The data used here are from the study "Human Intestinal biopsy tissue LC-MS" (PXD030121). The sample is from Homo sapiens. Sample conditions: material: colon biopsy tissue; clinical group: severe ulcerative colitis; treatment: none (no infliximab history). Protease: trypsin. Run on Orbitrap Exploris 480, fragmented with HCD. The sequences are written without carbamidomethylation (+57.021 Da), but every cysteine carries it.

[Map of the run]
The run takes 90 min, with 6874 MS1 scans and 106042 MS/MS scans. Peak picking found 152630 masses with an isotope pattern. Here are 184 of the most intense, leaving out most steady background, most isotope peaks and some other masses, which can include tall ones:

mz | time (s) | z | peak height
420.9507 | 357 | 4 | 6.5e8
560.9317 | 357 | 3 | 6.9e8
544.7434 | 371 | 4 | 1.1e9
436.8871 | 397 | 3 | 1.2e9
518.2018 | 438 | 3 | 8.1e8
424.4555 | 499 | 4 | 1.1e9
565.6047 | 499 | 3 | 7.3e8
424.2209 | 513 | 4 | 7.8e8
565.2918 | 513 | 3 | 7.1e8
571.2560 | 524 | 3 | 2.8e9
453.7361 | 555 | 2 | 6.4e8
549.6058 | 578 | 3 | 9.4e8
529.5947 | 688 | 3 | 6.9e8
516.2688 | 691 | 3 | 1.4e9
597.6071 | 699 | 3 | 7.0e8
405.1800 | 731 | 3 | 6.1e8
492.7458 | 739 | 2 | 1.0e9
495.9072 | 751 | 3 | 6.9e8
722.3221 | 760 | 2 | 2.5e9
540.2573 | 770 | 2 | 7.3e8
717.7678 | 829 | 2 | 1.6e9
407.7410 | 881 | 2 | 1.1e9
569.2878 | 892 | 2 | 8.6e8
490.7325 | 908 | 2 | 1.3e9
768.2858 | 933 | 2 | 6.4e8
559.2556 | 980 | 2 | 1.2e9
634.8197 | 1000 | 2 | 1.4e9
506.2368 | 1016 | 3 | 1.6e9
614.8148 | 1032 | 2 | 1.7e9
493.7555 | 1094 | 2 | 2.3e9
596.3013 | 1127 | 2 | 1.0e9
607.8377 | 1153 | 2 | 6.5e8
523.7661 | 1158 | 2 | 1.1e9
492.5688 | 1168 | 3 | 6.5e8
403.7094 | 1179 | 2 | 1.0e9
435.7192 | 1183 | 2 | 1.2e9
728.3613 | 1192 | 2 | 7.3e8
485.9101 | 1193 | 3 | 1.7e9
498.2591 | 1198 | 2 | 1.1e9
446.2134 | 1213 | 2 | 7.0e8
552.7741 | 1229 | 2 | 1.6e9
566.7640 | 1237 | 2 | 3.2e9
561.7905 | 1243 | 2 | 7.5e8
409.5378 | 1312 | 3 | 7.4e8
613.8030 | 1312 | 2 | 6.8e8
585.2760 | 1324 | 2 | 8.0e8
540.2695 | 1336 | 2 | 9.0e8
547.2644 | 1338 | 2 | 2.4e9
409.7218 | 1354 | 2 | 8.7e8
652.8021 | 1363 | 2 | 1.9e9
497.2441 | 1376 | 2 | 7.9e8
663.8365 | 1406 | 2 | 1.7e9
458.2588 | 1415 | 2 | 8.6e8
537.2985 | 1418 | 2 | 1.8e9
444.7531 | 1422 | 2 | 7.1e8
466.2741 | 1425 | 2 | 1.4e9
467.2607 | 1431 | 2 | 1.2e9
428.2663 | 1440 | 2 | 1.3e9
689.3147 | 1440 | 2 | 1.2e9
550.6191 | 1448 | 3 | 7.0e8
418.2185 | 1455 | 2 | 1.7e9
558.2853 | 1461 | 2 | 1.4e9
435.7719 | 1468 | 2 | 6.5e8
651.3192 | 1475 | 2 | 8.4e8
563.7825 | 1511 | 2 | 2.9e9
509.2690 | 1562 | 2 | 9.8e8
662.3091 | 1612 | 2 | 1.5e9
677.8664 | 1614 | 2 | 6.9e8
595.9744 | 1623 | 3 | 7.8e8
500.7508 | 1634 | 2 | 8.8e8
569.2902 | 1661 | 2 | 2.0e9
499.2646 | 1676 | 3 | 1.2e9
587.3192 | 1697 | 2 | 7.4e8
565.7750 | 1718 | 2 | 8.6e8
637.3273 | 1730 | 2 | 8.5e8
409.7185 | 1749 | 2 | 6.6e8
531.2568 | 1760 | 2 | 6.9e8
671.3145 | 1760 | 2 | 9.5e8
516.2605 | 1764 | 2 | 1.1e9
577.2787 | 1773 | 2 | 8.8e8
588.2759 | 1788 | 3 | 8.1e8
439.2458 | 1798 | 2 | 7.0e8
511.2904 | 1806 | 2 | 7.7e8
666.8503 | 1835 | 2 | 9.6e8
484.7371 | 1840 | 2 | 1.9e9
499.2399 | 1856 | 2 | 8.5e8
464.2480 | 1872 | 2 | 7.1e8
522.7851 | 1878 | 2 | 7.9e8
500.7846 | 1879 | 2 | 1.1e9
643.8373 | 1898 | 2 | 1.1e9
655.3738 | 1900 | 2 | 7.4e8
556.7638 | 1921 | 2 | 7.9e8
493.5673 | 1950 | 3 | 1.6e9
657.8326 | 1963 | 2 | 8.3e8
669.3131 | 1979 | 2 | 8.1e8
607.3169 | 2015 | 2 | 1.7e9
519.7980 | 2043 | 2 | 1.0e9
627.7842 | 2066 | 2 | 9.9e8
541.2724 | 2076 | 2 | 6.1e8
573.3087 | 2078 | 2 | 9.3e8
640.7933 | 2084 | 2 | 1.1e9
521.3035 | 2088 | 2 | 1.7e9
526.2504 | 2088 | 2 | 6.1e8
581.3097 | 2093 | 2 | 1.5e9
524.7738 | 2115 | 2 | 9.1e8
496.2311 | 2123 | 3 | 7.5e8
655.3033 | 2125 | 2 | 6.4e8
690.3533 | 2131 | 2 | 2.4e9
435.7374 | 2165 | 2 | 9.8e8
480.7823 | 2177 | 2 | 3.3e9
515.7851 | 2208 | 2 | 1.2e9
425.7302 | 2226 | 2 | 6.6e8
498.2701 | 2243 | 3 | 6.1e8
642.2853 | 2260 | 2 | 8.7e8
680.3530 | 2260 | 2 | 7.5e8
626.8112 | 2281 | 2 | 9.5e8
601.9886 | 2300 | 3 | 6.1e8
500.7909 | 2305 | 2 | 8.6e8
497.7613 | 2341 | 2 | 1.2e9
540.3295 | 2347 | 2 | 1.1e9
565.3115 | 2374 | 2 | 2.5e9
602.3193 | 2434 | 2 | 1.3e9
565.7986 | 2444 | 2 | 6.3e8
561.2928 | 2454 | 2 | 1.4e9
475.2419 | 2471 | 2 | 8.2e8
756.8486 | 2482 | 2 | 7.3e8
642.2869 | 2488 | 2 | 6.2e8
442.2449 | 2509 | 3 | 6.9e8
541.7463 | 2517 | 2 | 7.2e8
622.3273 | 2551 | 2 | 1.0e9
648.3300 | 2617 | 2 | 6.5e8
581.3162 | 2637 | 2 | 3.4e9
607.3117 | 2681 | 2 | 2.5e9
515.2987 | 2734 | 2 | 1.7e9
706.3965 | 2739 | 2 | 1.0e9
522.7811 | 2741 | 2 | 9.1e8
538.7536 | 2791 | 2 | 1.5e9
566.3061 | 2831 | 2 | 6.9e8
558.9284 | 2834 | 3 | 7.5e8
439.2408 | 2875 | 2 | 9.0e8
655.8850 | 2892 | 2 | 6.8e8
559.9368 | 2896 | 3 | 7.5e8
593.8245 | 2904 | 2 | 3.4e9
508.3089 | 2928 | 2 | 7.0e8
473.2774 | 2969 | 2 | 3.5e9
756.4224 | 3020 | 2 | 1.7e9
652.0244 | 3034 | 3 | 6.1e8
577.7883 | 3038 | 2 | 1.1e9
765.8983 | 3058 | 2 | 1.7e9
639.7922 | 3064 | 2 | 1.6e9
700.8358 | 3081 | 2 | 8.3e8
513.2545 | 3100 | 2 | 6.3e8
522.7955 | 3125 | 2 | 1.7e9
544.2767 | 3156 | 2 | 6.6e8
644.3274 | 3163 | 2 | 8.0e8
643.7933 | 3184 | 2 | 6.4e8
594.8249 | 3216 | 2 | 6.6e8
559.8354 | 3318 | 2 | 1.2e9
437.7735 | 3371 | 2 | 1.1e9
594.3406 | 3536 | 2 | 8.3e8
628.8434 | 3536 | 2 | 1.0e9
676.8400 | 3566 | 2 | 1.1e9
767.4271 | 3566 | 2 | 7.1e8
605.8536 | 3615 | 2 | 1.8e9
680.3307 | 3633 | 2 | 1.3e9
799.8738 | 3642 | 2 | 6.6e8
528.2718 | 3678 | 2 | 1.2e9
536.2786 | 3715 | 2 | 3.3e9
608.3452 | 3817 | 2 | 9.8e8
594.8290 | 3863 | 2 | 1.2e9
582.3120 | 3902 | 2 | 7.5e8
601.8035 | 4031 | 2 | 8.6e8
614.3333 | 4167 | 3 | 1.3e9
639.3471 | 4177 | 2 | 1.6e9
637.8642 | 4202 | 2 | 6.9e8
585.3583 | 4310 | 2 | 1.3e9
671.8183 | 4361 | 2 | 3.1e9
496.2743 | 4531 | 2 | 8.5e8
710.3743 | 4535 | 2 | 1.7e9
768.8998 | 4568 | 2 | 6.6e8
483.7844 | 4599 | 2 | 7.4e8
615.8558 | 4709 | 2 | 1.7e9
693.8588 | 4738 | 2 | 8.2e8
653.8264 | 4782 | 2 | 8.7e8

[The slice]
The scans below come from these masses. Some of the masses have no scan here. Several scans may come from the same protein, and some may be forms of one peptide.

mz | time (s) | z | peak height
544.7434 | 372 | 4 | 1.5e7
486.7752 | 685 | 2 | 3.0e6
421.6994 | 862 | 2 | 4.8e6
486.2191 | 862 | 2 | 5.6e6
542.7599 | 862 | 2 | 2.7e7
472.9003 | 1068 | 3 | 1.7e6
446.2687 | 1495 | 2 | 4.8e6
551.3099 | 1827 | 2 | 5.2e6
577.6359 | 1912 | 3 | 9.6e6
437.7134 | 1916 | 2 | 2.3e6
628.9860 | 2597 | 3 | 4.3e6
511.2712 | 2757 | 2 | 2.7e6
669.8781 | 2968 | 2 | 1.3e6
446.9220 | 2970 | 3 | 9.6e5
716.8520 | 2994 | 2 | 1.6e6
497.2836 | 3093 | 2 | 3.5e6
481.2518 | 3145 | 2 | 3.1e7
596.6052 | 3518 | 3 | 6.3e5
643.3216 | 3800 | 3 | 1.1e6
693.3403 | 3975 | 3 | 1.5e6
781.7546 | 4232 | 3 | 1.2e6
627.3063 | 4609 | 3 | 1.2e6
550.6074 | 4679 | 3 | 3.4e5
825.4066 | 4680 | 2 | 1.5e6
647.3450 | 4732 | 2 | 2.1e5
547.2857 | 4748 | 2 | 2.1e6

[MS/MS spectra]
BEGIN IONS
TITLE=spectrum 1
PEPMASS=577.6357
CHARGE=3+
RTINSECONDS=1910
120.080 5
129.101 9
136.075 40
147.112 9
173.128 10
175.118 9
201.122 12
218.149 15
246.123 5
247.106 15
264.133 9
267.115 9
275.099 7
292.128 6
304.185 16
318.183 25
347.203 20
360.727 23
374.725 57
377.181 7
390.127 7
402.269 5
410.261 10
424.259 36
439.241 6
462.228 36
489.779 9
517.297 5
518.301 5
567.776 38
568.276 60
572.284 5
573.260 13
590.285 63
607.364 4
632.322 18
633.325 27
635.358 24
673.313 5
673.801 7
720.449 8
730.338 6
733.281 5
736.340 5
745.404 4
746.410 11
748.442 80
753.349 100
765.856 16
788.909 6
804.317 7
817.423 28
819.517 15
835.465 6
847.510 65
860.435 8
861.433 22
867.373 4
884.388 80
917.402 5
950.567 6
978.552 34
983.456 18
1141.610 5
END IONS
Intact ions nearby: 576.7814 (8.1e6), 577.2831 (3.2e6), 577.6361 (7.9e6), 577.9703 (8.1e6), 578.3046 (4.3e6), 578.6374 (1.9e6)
Top candidate: WSPTPEWVLSWKSK, 25%; alternatively something else, 75%
Protein: Protein HID1 (HID1, Q8IV36), if the peptide is right
Peak annotations:
- 147.11: y1
- 246.12: a2
- 318.18: y5++
- 374.73: y6++
- 424.26: y7++
- 517.30: y8++
- 635.36: y5
- 748.44: y6
- 847.51: y7
- 884.39: b7
- 983.46: b8

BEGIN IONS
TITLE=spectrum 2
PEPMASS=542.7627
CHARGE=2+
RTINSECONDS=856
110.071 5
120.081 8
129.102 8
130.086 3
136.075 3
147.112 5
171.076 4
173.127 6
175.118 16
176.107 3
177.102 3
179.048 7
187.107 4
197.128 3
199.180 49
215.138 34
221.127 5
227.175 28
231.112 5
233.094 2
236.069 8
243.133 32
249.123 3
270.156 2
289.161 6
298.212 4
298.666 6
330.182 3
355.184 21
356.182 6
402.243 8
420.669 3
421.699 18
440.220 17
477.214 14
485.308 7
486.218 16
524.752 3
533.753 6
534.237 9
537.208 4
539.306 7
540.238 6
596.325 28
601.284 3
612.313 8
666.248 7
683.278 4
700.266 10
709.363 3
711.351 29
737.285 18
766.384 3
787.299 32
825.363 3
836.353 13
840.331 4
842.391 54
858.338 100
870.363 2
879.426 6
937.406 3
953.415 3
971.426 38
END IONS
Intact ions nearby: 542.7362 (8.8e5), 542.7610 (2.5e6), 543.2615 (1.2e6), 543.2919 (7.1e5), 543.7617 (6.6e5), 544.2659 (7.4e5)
Top candidate: LEMDGHLNR, 99%
Protein: 45 kDa calcium-binding protein (SDF4, Q9BRK5)
Peak annotations:
- 110.07: imm(H)
- 175.12: y1
- 215.14: a2
- 243.13: b2
- 270.16: y4++
- 289.16: y2
- 298.67: y5++
- 356.18: y6++
- 402.24: y3
- 421.70: y7++
- 477.21: y8-H2O++
- 486.22: y8++
- 533.75: p-H2O++
- 539.31: y4
- 596.33: y5
- 683.28: b6
- 711.35: y6
- 825.36: y7-NH3
- 842.39: y7
- 953.42: y8-H2O
- 971.43: y8
Further peaks fit a co-eluting peptide: FTVAESCDR (2+, m/z 542.74): b2 249.12, y4 537.21, y5 666.25, y6 737.29, y7 836.35, y8 937.41

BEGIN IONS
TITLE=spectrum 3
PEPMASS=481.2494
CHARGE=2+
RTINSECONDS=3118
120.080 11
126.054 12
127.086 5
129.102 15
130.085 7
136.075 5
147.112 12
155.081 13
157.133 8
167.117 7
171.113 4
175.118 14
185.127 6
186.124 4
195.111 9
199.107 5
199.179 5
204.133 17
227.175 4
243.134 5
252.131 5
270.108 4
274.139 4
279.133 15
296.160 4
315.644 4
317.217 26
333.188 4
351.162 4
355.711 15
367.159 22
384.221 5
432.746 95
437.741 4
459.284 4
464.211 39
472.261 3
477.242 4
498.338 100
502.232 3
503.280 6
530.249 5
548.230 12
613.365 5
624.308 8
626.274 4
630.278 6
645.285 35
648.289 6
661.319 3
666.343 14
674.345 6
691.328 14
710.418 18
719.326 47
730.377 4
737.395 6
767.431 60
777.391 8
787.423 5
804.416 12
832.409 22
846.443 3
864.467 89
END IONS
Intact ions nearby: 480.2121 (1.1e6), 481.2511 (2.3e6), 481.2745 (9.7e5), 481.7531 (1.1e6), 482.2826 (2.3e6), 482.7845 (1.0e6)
Top candidate: unassigned

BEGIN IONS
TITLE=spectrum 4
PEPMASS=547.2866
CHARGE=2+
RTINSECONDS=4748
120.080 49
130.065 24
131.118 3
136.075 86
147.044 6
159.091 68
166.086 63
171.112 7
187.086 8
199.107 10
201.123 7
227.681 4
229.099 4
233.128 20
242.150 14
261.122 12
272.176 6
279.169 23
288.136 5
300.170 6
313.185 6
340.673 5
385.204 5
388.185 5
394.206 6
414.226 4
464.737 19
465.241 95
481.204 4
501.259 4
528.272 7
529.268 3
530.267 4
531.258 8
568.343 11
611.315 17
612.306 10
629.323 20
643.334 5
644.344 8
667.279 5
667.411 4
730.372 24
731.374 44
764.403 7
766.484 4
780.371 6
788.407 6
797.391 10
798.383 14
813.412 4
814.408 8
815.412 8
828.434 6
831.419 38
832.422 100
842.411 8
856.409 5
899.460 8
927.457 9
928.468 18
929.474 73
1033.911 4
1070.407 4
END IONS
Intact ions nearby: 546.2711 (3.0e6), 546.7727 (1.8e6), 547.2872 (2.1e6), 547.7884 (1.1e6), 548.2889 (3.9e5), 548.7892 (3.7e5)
Top candidate: IQATNTWLF, 99%
Protein: Scavenger receptor cysteine-rich type 1 protein M130 (CD163, Q86VB7)
Peak annotations:
- 120.08: imm(F)
- 159.09: imm(W)
- 166.09: y1
- 242.15: b2
- 279.17: y2
- 313.19: b3
- 465.24: y3
- 528.27: b5
- 611.32: b6-H2O
- 612.31: b6-NH3
- 629.32: b6
- 797.39: b7-H2O
- 798.38: b7-NH3
- 815.41: b7

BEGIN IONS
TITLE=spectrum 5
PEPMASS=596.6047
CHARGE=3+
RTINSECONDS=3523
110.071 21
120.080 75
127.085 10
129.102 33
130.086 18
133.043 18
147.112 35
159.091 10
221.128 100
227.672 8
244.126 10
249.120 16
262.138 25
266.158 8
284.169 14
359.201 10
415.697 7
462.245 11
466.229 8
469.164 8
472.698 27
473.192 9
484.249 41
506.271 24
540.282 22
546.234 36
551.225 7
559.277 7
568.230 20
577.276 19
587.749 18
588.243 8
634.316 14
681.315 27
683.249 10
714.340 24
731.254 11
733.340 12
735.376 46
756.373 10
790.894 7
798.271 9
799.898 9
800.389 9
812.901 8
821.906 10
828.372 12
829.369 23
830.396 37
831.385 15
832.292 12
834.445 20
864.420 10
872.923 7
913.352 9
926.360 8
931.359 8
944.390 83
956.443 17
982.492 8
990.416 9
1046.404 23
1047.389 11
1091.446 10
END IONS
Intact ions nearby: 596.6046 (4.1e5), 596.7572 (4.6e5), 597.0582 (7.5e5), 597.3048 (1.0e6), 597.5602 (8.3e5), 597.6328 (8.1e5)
Top candidate: GPDTLWQCPSSPWEK, 90%
Protein: Scavenger receptor cysteine-rich type 1 protein M130 (CD163, Q86VB7)
Peak annotations:
- 127.09: a2
- 129.10: y1-H2O
- 130.09: y1-NH3
- 133.04: imm(C(cam))
- 147.11: y1
- 159.09: imm(W)
- 415.70: y7++
- 466.23: b5-H2O
- 484.25: b5
- 551.23: y9-NH3++
- 559.28: y4
- 733.34: y6
- 830.40: y7
- 990.42: y8
Further peaks fit a co-eluting peptide: SEHDVLFQVTQFPSR (3+, m/z 597.30): y3 359.20, b4 469.16, b5 568.23, b6 681.32, b7 828.37

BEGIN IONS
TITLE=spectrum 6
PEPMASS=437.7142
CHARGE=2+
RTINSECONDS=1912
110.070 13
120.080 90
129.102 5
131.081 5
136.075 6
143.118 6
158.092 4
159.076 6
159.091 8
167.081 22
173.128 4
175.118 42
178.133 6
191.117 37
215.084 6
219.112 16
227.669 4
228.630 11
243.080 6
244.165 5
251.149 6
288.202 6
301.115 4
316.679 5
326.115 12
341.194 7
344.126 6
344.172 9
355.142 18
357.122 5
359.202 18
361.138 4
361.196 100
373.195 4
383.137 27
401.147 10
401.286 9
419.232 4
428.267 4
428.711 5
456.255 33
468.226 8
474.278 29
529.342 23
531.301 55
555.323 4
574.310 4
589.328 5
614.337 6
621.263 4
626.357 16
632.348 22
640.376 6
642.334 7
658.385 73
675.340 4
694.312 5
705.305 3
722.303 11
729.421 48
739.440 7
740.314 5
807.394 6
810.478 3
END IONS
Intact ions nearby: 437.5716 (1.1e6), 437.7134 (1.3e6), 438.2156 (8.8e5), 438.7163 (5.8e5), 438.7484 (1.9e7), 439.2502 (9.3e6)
Top candidate: (-18.01)-EMTGIWR, 65%; alternatively (-18.01)-EMTGLWR, 5%; alternatively something else, 30%
I/L variants: identical fragment masses.
Protein: Chloride intracellular channel protein 4 (CLIC4, Q9Y696) (or a close relative), if the peptide is right
Peak annotations, taking the likeliest candidate:
- 158.09: y1-NH3
- 159.09: imm(W)
- 175.12: y1
- 215.08: a2
- 243.08: b2
- 316.68: y5++
- 326.12: b3-H2O
- 344.13: b3
- 344.17: y2-NH3
- 361.20: y2
- 373.20: y6-H2O++
- 383.14: b4-H2O
- 401.15: b4
- 428.71: p-H2O++
- 474.28: y3
- 531.30: y4
- 614.34: y5-H2O
- 632.35: y5

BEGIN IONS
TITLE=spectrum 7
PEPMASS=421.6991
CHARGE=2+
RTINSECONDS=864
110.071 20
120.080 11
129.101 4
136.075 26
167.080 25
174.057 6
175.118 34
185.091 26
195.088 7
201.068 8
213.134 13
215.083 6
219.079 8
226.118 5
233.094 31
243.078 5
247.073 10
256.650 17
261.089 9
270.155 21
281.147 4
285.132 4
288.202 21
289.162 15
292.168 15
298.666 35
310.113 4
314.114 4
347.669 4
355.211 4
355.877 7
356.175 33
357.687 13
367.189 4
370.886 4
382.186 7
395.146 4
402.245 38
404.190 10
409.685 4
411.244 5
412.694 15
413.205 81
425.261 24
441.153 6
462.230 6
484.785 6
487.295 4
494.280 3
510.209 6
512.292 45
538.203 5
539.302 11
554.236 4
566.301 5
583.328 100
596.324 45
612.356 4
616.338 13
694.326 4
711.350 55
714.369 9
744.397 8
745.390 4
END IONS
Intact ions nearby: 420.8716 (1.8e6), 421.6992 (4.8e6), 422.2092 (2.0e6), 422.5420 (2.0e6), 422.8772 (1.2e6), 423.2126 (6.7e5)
Against scan 2, this peptide measures about 242.13 Da lighter. The two peak together, so the shorter may have broken off the longer in the ion source. Recurring here: scan 2's y2, y3, y4, y4++, y5, y5++, y6 and y6++. Moved by the same mass: scan 2's b6 to 441.15 (b4 here).
Top candidate: MDGHLNR, 99%
Protein: 45 kDa calcium-binding protein (SDF4, Q9BRK5)
Peak annotations:
- 110.07: imm(H)
- 175.12: y1
- 219.08: a2
- 247.07: b2
- 270.16: y4++
- 289.16: y2
- 298.67: y5++
- 310.11: DGH internal
- 347.67: y6-NH3++
- 356.18: y6++
- 402.25: y3
- 412.69: p-H2O++
- 441.15: b4
- 539.30: y4
- 554.24: b5
- 596.32: y5
- 694.33: y6-NH3
- 711.35: y6

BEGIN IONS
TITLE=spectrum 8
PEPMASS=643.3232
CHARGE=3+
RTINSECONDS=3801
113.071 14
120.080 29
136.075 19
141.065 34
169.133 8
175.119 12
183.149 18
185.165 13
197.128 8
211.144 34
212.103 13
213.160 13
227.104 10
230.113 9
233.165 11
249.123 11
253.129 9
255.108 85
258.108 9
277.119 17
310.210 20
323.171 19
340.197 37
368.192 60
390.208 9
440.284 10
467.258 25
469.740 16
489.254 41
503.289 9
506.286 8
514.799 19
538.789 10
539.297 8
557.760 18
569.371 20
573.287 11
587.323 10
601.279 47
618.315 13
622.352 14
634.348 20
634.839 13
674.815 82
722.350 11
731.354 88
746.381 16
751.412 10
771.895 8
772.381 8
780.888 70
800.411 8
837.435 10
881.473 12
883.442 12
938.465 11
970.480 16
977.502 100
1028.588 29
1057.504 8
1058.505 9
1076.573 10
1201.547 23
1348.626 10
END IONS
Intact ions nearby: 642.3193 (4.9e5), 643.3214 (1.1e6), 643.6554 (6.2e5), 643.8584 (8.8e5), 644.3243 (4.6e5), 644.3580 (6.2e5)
Top candidate: (+43.01)-PNIVLFSGSSHQDLSQR, 80%; alternatively something else, 20%
Protein: Ribose-phosphate pyrophosphokinase 2 (PRPS2, P11908), if the peptide is right
Peak annotations:
- 113.07: a1
- 120.08: imm(F)
- 141.07: b1
- 175.12: y1
- 185.17: IV-CO internal
- 213.16: IV internal
- 255.11: b2
- 340.20: a3
- 368.19: b3
- 390.21: y3
- 440.28: NIVL internal
- 467.26: b4
- 503.29: y4
- 557.76: y10++
- 601.28: y11++
- 618.32: y5
- 674.82: y12++
- 722.35: y13-H2O++
- 731.35: y13++
- 746.38: y6
- 771.90: y14-H2O++
- 772.38: y14-NH3++
- 780.89: y14++
- 837.44: y15++
- 883.44: y7
- 970.48: y8
- 1057.50: y9
- 1058.51: y9 isotope
- 1201.55: y11
- 1348.63: y12

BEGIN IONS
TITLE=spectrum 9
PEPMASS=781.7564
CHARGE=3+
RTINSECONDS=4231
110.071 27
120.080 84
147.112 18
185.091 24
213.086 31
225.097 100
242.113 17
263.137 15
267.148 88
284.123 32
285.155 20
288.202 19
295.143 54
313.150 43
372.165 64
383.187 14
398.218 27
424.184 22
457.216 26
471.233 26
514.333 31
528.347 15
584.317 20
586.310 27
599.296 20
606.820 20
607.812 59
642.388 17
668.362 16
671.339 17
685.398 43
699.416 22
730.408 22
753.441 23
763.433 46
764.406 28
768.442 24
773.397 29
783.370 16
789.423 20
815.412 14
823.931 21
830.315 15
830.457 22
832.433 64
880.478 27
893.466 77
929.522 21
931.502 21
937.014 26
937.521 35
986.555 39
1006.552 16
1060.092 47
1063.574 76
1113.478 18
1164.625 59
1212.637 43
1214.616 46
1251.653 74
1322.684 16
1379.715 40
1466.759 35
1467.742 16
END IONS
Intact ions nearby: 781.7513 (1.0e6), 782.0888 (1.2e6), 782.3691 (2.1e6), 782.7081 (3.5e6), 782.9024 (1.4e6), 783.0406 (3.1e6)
Top candidate: SHFVLIAGEPLREPVIQHGPF, 90%
Protein: Pirin (PIR, O00625)
Peak annotations:
- 110.07: imm(H)
- 120.08: imm(F)
- 225.10: b2
- 263.14: y2
- 284.12: GEP internal
- 372.17: b3
- 457.22: y4
- 471.23: b4
- 584.32: b5
- 768.44: b7
- 815.41: y15-NH3++
- 823.93: y15++
- 880.48: y16++
- 937.01: y17++
- 937.52: y17++ isotope
- 986.56: y18++
- 1060.09: y19++
- 1164.63: b11

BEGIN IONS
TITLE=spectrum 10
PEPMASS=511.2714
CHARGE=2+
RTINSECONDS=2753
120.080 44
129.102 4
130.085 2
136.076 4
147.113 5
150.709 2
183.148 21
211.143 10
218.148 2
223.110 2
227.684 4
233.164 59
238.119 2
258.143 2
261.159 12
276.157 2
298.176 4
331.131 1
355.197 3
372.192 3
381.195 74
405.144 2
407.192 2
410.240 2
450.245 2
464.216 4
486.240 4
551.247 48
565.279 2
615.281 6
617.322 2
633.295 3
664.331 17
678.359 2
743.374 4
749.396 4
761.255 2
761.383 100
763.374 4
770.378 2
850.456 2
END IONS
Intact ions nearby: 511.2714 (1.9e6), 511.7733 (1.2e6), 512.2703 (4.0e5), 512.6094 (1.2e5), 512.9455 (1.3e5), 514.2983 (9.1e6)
Top candidate: FLPISGMEK, 99%
Protein: Scavenger receptor cysteine-rich type 1 protein M130 (CD163, Q86VB7)
Peak annotations:
- 120.08: imm(F)
- 129.10: y1-H2O
- 130.09: y1-NH3
- 147.11: y1
- 183.15: LP-CO internal
- 211.14: LP internal
- 233.16: a2
- 258.14: y2-H2O
- 261.16: b2
- 276.16: y2
- 298.18: PIS internal
- 355.20: PISG internal
- 372.19: y7-H2O++
- 381.20: y7++
- 405.14: SGME internal
- 407.19: y3
- 464.22: y4
- 486.24: PISGM internal
- 551.25: y5
- 615.28: PISGME internal
- 664.33: y6
- 743.37: y7-H2O
- 761.38: y7

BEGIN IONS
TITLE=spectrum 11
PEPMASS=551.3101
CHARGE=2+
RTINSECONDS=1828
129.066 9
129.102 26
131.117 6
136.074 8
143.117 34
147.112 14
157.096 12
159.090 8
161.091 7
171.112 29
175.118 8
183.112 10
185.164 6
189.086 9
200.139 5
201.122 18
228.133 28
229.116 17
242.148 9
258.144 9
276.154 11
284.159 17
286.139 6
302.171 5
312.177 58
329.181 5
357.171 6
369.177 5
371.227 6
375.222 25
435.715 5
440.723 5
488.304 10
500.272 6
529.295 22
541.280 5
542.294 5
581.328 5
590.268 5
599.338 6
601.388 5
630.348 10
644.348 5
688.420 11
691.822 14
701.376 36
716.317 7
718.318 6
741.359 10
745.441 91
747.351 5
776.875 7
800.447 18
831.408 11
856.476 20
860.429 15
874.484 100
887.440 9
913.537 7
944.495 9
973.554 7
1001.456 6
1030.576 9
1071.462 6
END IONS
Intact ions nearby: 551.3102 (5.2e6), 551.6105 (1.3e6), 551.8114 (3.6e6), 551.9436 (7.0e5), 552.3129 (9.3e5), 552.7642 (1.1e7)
Top candidate: TSLVATPGIDK, 99%
Protein: Protein HID1 (HID1, Q8IV36)
Peak annotations:
- 129.10: y1-H2O
- 147.11: y1
- 161.09: a2
- 189.09: b2
- 284.16: b3-H2O
- 302.17: b3
- 375.22: y3
- 529.30: y5
- 630.35: y6
- 701.38: y7
- 800.45: y8
- 913.54: y9

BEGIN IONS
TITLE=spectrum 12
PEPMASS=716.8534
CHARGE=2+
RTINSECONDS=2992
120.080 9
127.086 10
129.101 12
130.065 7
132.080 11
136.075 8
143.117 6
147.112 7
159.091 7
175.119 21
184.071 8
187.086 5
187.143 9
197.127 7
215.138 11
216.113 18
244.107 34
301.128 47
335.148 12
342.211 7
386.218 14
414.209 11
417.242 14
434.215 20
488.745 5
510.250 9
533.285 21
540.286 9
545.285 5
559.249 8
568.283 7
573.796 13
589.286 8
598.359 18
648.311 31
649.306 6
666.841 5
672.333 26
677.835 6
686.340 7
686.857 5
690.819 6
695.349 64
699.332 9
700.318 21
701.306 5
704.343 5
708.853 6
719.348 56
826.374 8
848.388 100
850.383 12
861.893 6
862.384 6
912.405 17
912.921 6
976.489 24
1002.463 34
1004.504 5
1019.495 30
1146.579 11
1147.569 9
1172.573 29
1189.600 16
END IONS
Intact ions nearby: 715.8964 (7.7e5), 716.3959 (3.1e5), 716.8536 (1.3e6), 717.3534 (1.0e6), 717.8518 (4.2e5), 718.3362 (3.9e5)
Top candidate: GWGLK(+43.01)EADVVCR, 90%
Protein: Scavenger receptor cysteine-rich type 1 protein M130 (CD163, Q86VB7)
Peak annotations:
- 159.09: imm(W)
- 175.12: y1
- 216.11: a2
- 244.11: b2
- 301.13: b3
- 335.15: y2
- 342.21: GLK(+43.01) internal
- 386.22: a4
- 414.21: b4
- 434.22: y3
- 510.25: y8++
- 533.29: y4
- 568.28: b5-NH3
- 648.31: y5
- 719.35: y6
- 848.39: y7
- 1002.46: y8-NH3
- 1019.50: y8
- 1172.57: y10-NH3
- 1189.60: y10

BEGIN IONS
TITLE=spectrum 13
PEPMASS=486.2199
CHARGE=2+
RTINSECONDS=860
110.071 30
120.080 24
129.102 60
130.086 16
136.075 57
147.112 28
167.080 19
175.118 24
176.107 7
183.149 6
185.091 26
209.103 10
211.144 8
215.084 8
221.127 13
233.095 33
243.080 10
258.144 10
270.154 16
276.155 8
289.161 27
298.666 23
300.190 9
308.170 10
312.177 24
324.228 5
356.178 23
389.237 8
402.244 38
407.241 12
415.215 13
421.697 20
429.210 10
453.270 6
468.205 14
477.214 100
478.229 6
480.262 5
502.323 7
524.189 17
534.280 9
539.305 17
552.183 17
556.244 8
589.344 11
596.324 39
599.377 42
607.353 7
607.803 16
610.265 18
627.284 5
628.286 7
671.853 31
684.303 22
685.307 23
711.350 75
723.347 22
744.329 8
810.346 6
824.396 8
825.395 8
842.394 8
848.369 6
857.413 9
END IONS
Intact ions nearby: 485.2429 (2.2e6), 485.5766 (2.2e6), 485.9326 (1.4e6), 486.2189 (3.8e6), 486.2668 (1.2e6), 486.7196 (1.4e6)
Relative to scan 2, this peptide measures about 113.09 Da lighter. The two peak together, so the shorter may have broken off the longer in the ion source. Shared peaks include scan 2's y4, y4++, y5, y5++, y6, y6++, y7 and y7++.
Top candidate: EMDGHLNR, 99%
Protein: 45 kDa calcium-binding protein (SDF4, Q9BRK5)
Peak annotations:
- 110.07: imm(H)
- 175.12: y1
- 233.10: a2
- 243.08: b2-H2O
- 270.15: y4++
- 289.16: y2
- 298.67: y5++
- 308.17: GHL internal
- 356.18: y6++
- 402.24: y3
- 421.70: y7++
- 477.21: p-H2O++
- 539.31: y4
- 552.18: b5-H2O
- 596.32: y5
- 711.35: y6
- 842.39: y7

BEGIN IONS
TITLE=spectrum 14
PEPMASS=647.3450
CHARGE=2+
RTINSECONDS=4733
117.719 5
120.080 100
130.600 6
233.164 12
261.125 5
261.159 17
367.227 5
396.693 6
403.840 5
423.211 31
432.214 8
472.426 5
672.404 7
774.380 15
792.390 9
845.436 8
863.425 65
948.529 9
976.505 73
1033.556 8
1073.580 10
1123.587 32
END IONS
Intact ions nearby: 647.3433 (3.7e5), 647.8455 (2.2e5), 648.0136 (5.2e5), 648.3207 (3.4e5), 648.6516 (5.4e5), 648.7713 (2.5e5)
Top candidate: no confident match

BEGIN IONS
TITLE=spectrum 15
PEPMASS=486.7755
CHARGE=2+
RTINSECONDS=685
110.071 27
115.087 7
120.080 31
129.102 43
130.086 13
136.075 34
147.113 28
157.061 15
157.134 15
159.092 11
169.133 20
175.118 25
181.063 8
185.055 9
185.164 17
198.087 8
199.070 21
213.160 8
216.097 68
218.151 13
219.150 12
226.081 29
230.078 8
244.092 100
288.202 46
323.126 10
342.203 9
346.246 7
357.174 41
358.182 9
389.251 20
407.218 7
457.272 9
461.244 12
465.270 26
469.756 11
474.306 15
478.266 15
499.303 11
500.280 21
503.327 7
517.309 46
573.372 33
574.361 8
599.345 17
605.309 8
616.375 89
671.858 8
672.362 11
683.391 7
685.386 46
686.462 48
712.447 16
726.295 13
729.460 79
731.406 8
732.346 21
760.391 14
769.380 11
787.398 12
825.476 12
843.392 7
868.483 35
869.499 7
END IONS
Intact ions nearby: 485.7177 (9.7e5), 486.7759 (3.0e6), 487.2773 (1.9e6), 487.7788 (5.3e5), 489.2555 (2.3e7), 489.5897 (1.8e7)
Top candidate: NELLEAKR, 65%; alternatively something else, 35%
Protein: Synaptotagmin-like protein 5 (SYTL5, Q8TDW5), if the peptide is right
Peak annotations:
- 175.12: y1
- 216.10: a2
- 226.08: b2-H2O
- 244.09: b2
- 357.17: b3
- 478.27: p-NH3++
- 599.35: y5-NH3
- 616.38: y5
- 729.46: y6

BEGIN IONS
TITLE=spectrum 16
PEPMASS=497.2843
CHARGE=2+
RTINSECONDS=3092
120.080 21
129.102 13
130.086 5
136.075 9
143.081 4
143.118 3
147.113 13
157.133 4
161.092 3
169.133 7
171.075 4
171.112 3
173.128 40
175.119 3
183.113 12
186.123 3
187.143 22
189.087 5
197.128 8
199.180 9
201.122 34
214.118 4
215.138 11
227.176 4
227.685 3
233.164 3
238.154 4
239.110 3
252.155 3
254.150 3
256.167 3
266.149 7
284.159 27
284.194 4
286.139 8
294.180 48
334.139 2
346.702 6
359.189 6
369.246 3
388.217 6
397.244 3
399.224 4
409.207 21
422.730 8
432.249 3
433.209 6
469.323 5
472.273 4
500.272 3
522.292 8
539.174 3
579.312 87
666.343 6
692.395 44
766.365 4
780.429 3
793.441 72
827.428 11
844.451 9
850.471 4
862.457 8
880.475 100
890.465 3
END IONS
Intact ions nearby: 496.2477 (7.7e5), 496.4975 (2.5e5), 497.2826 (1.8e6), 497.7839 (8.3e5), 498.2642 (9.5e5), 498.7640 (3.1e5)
Top candidate: ISTIGIDFK, 99%
Protein: Ras-related protein Rab-10 (RAB10, P61026) (or a close relative)
Peak annotations:
- 120.08: imm(F)
- 129.10: y1-H2O
- 130.09: y1-NH3
- 143.12: IG-CO internal
- 147.11: y1
- 161.09: ST-CO internal
- 171.08: ST-H2O internal
- 171.11: IG internal
- 173.13: a2
- 183.11: b2-H2O
- 187.14: TI-CO internal
- 189.09: ST internal
- 197.13: TI-H2O internal
- 201.12: b2
- 215.14: TI internal
- 284.16: b3-H2O
- 284.19: IGI internal
- 286.14: GID internal
- 294.18: y2
- 346.70: y6++
- 359.19: STIG internal
- 388.22: y7-H2O++
- 397.24: b4-H2O
- 399.22: IGID internal
- 409.21: y3
- 433.21: GIDF internal
- 472.27: b5
- 522.29: y4
- 579.31: y5
- 692.40: y6
- 793.44: y7
- 862.46: y8-H2O
- 880.48: y8

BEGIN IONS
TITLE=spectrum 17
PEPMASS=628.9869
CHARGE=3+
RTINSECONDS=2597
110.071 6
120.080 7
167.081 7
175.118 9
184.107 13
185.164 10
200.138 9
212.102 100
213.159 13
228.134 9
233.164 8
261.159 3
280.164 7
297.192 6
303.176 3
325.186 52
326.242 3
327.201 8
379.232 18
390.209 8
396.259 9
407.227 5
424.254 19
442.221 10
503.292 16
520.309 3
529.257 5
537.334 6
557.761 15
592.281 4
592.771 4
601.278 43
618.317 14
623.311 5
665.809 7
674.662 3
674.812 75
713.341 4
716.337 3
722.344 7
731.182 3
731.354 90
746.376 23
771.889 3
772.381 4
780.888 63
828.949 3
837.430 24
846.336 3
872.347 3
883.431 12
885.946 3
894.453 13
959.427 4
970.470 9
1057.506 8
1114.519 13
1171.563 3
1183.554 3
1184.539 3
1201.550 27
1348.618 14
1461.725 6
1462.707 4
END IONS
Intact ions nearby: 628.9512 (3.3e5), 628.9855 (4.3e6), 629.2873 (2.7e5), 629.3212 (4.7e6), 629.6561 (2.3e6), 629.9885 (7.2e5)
Top candidate: PNIVLFSGSSHQDLSQR, 99%
Protein: Ribose-phosphate pyrophosphokinase 2 (PRPS2, P11908)
Peak annotations:
- 110.07: imm(H)
- 120.08: imm(F)
- 175.12: y1
- 184.11: a2
- 185.16: IV-CO internal
- 200.14: NI-CO internal
- 212.10: b2
- 213.16: IV internal
- 228.13: NI internal
- 233.16: LF-CO internal
- 261.16: LF internal
- 297.19: a3
- 303.18: y2
- 325.19: b3
- 326.24: IVL internal
- 327.20: NIV internal
- 390.21: y3
- 396.26: a4
- 407.23: b4-NH3
- 424.25: b4
- 442.22: y7++
- 503.29: y4
- 520.31: b5-NH3
- 529.26: y9++
- 537.33: b5
- 557.76: y10++
- 592.77: y11-NH3++
- 601.28: y11++
- 618.32: y5
- 623.31: p-NH3+++
- 665.81: y12-H2O++
- 674.81: y12++
- 722.34: y13-H2O++
- 731.35: y13++
- 746.38: y6
- 771.89: y14-H2O++
- 772.38: y14-NH3++
- 780.89: y14++
- 837.43: y15++
- 883.43: y7
- 885.95: y16-NH3++
- 894.45: y16++
- 970.47: y8
- 1057.51: y9
- 1114.52: y10
- 1201.55: y11
- 1348.62: y12

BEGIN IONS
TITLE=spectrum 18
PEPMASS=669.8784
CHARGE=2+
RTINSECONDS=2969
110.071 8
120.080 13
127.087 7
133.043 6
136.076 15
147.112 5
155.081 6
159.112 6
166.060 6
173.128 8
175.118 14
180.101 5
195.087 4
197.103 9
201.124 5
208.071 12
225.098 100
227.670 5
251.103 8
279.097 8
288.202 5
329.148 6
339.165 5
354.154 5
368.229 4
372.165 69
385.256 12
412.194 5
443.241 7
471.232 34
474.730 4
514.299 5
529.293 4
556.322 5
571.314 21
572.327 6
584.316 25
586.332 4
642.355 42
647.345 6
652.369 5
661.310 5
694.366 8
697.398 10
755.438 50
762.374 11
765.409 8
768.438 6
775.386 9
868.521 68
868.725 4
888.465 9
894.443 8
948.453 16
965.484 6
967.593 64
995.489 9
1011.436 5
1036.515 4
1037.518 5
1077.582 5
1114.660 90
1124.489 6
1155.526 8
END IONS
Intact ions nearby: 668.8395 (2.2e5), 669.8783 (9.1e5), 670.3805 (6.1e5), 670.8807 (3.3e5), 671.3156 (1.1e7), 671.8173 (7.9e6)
Relative to scan 9, this peptide measures about 1004.51 Da lighter. Recurring here: scan 9's b2, b3, b4, b5 and b7.
Top candidate: SHFVLIAGEPLR, 99%
Protein: Pirin (PIR, O00625)
Peak annotations:
- 110.07: imm(H)
- 120.08: imm(F)
- 175.12: y1
- 197.10: a2
- 225.10: b2
- 288.20: y2
- 354.15: b3-H2O
- 368.23: y3-NH3
- 372.17: b3
- 385.26: y3
- 443.24: a4
- 471.23: b4
- 514.30: y4
- 556.32: a5
- 571.31: y5
- 584.32: b5
- 642.36: y6
- 697.40: b6
- 755.44: y7
- 768.44: b7
- 868.52: y8
- 967.59: y9
- 1114.66: y10

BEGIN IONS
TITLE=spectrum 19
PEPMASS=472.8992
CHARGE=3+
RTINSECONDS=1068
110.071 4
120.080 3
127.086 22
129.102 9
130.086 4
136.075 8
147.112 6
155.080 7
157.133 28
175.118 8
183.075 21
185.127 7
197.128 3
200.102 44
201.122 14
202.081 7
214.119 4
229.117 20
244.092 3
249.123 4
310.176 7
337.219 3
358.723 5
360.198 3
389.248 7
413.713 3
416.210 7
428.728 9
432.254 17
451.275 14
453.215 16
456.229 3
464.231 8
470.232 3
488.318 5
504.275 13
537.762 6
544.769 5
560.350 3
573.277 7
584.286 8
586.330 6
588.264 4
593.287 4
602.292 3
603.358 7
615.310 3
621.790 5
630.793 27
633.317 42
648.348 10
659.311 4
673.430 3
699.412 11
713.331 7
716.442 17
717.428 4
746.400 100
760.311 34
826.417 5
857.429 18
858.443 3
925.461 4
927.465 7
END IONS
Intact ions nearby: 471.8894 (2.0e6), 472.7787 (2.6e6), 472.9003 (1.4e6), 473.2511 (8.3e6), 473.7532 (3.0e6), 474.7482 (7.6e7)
Top candidate: VNEFTLESHGQR, 90%
Protein: Synaptopodin (SYNPO, Q8N3V7)
Peak annotations:
- 110.07: imm(H)
- 120.08: imm(F)
- 175.12: y1
- 214.12: b2
- 360.20: y3
- 413.71: y7++
- 464.23: y8++
- 537.76: y9++
- 584.29: y5
- 593.29: y10-H2O++
- 602.29: y10++
- 621.79: b11++
- 659.31: y11++
- 713.33: y6
- 826.42: y7
- 927.47: y8
Further peaks fit a co-eluting peptide: AQIEDTLR (2+, m/z 473.25): b2 200.10, y3 389.25, y4 504.28, y5 633.32, y6 746.40

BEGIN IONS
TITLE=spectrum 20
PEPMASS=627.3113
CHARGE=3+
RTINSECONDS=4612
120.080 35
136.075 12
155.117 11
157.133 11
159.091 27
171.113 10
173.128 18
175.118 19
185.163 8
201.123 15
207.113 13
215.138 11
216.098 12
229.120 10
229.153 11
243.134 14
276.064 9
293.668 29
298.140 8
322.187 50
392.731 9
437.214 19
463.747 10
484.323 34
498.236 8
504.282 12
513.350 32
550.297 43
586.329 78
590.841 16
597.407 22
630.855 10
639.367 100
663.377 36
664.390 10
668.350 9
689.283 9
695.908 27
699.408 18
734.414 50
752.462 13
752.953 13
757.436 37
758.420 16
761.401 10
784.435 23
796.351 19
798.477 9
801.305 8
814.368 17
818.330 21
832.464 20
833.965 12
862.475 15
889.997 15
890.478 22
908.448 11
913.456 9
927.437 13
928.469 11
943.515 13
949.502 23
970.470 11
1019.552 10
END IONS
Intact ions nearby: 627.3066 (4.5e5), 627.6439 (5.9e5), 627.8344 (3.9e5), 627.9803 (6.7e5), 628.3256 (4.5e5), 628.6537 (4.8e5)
Top candidate: VMNTNEEISQAILDFR, 99%
Protein: Pirin (PIR, O00625)
Peak annotations:
- 120.08: imm(F)
- 175.12: y1
- 322.19: y2
- 437.21: y3
- 550.30: y4
- 663.38: y5
- 689.28: b6
- 734.41: y6
- 801.31: b7-NH3
- 818.33: b7
- 862.48: y7
- 949.50: y8

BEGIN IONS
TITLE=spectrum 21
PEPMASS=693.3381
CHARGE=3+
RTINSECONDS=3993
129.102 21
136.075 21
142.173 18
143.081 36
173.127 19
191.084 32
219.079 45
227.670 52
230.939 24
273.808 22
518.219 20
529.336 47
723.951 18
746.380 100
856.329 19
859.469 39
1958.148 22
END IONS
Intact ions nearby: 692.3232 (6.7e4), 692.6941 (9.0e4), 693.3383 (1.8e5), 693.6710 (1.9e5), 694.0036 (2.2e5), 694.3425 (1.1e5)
Top candidate: SMEAVSVICNQLGCPTAIK, 90%
Protein: Scavenger receptor cysteine-rich type 1 protein M130 (CD163, Q86VB7)
Peak annotations:
- 129.10: y1-H2O
- 191.08: a2
- 219.08: b2
- 518.22: b5
- 529.34: y5
- 746.38: y7
- 859.47: y8

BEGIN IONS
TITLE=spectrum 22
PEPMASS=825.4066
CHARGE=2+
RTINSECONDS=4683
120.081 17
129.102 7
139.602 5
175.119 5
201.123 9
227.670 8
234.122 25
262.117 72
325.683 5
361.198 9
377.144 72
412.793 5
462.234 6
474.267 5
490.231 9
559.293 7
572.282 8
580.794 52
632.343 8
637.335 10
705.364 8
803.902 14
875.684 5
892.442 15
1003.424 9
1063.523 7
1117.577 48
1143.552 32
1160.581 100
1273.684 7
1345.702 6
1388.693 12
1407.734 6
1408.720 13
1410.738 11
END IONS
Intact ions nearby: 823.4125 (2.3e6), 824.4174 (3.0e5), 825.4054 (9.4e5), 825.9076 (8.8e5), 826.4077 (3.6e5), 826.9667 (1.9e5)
Top candidate: NFDIPK(+43.01)EMTGIWR, 90%
Protein: Chloride intracellular channel protein 4 (CLIC4, Q9Y696)
Peak annotations:
- 120.08: imm(F)
- 175.12: y1
- 234.12: a2
- 262.12: b2
- 361.20: y2
- 377.14: b3
- 462.23: a4
- 490.23: b4
- 572.28: y9-NH3++
- 580.79: y9++
- 632.34: y5
- 637.34: y10++
- 892.44: y7
- 1063.52: y8
- 1143.55: y9-NH3
- 1160.58: y9
- 1273.68: y10
- 1388.69: y11

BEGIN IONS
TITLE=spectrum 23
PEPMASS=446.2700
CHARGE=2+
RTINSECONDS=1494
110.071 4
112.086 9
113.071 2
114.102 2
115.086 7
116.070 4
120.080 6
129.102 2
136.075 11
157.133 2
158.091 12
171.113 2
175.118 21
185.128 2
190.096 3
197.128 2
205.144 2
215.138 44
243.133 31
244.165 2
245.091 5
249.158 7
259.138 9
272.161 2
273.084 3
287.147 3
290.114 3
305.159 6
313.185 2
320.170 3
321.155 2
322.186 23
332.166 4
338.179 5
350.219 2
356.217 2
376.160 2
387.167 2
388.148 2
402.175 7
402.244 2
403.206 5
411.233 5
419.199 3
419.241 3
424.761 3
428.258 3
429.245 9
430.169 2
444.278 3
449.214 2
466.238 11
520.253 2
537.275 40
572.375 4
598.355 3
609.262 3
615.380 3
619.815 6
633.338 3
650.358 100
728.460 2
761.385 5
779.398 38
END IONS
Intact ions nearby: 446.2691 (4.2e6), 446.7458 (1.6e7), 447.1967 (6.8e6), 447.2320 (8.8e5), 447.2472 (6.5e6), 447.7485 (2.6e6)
Top candidate: YLK(+43.01)LSPK, 40%; alternatively something else, 60%
Protein: Chloride intracellular channel protein 4 (CLIC4, Q9Y696), if the peptide is right
Peak annotations:
- 129.10: y1-H2O
- 136.08: imm(Y)
- 244.17: y2
- 249.16: a2
- 313.19: y3-H2O
- 356.22: y6-NH3++
- 444.28: y4
- 598.36: y5-NH3
- 615.38: y5
- 728.46: y6

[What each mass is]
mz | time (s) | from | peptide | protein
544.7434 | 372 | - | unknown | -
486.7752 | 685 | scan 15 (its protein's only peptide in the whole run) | NELLEAKR (uncertain) | SYTL5, if the peptide is right (rests on one peptide)
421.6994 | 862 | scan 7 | MDGHLNR | SDF4
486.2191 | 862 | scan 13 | EMDGHLNR | SDF4
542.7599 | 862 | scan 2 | LEMDGHLNR | SDF4
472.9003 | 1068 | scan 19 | VNEFTLESHGQR | SYNPO
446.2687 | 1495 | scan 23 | YLK(+43.01)LSPK (only a guess) | CLIC4, if the peptide is right
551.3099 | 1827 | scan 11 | TSLVATPGIDK | HID1
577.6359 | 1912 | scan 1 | WSPTPEWVLSWKSK (only a guess) | HID1, if the peptide is right
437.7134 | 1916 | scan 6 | (-18.01)-EMTGIWR (uncertain) | CLIC4 (or a close relative), if the peptide is right
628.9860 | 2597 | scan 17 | PNIVLFSGSSHQDLSQR | PRPS2
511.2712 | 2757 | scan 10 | FLPISGMEK | CD163
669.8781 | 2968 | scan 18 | SHFVLIAGEPLR | PIR
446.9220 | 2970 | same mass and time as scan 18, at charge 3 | SHFVLIAGEPLR | PIR
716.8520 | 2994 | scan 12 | GWGLK(+43.01)EADVVCR | CD163
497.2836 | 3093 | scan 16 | ISTIGIDFK | RAB10 (or a close relative)
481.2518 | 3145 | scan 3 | unknown | -
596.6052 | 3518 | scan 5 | GPDTLWQCPSSPWEK | CD163
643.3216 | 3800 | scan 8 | (+43.01)-PNIVLFSGSSHQDLSQR (uncertain) | PRPS2, if the peptide is right
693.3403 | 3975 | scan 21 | SMEAVSVICNQLGCPTAIK | CD163
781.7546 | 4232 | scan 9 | SHFVLIAGEPLREPVIQHGPF | PIR
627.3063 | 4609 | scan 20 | VMNTNEEISQAILDFR | PIR
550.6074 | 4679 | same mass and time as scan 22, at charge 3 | NFDIPK(+43.01)EMTGIWR | CLIC4
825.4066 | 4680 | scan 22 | NFDIPK(+43.01)EMTGIWR | CLIC4
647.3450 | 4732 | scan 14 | unknown | -
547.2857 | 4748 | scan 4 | IQATNTWLF | CD163

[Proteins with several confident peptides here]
- Scans 2, 7 and 13: 3 peptides of 45 kDa calcium-binding protein (SDF4, Q9BRK5). These scans cover residues 67-75 of its 362 residues.
- Scans 4, 5, 10, 12 and 21: 5 peptides of Scavenger receptor cysteine-rich type 1 protein M130 (CD163, Q86VB7). These scans cover residues 81-99, 401-412, 430-438, 898-912 and 1134-1142 of its 1156 residues.
- Scans 9, 18 and 20: 3 peptides of Pirin (PIR, O00625). These scans cover residues 236-272 of its 290 residues.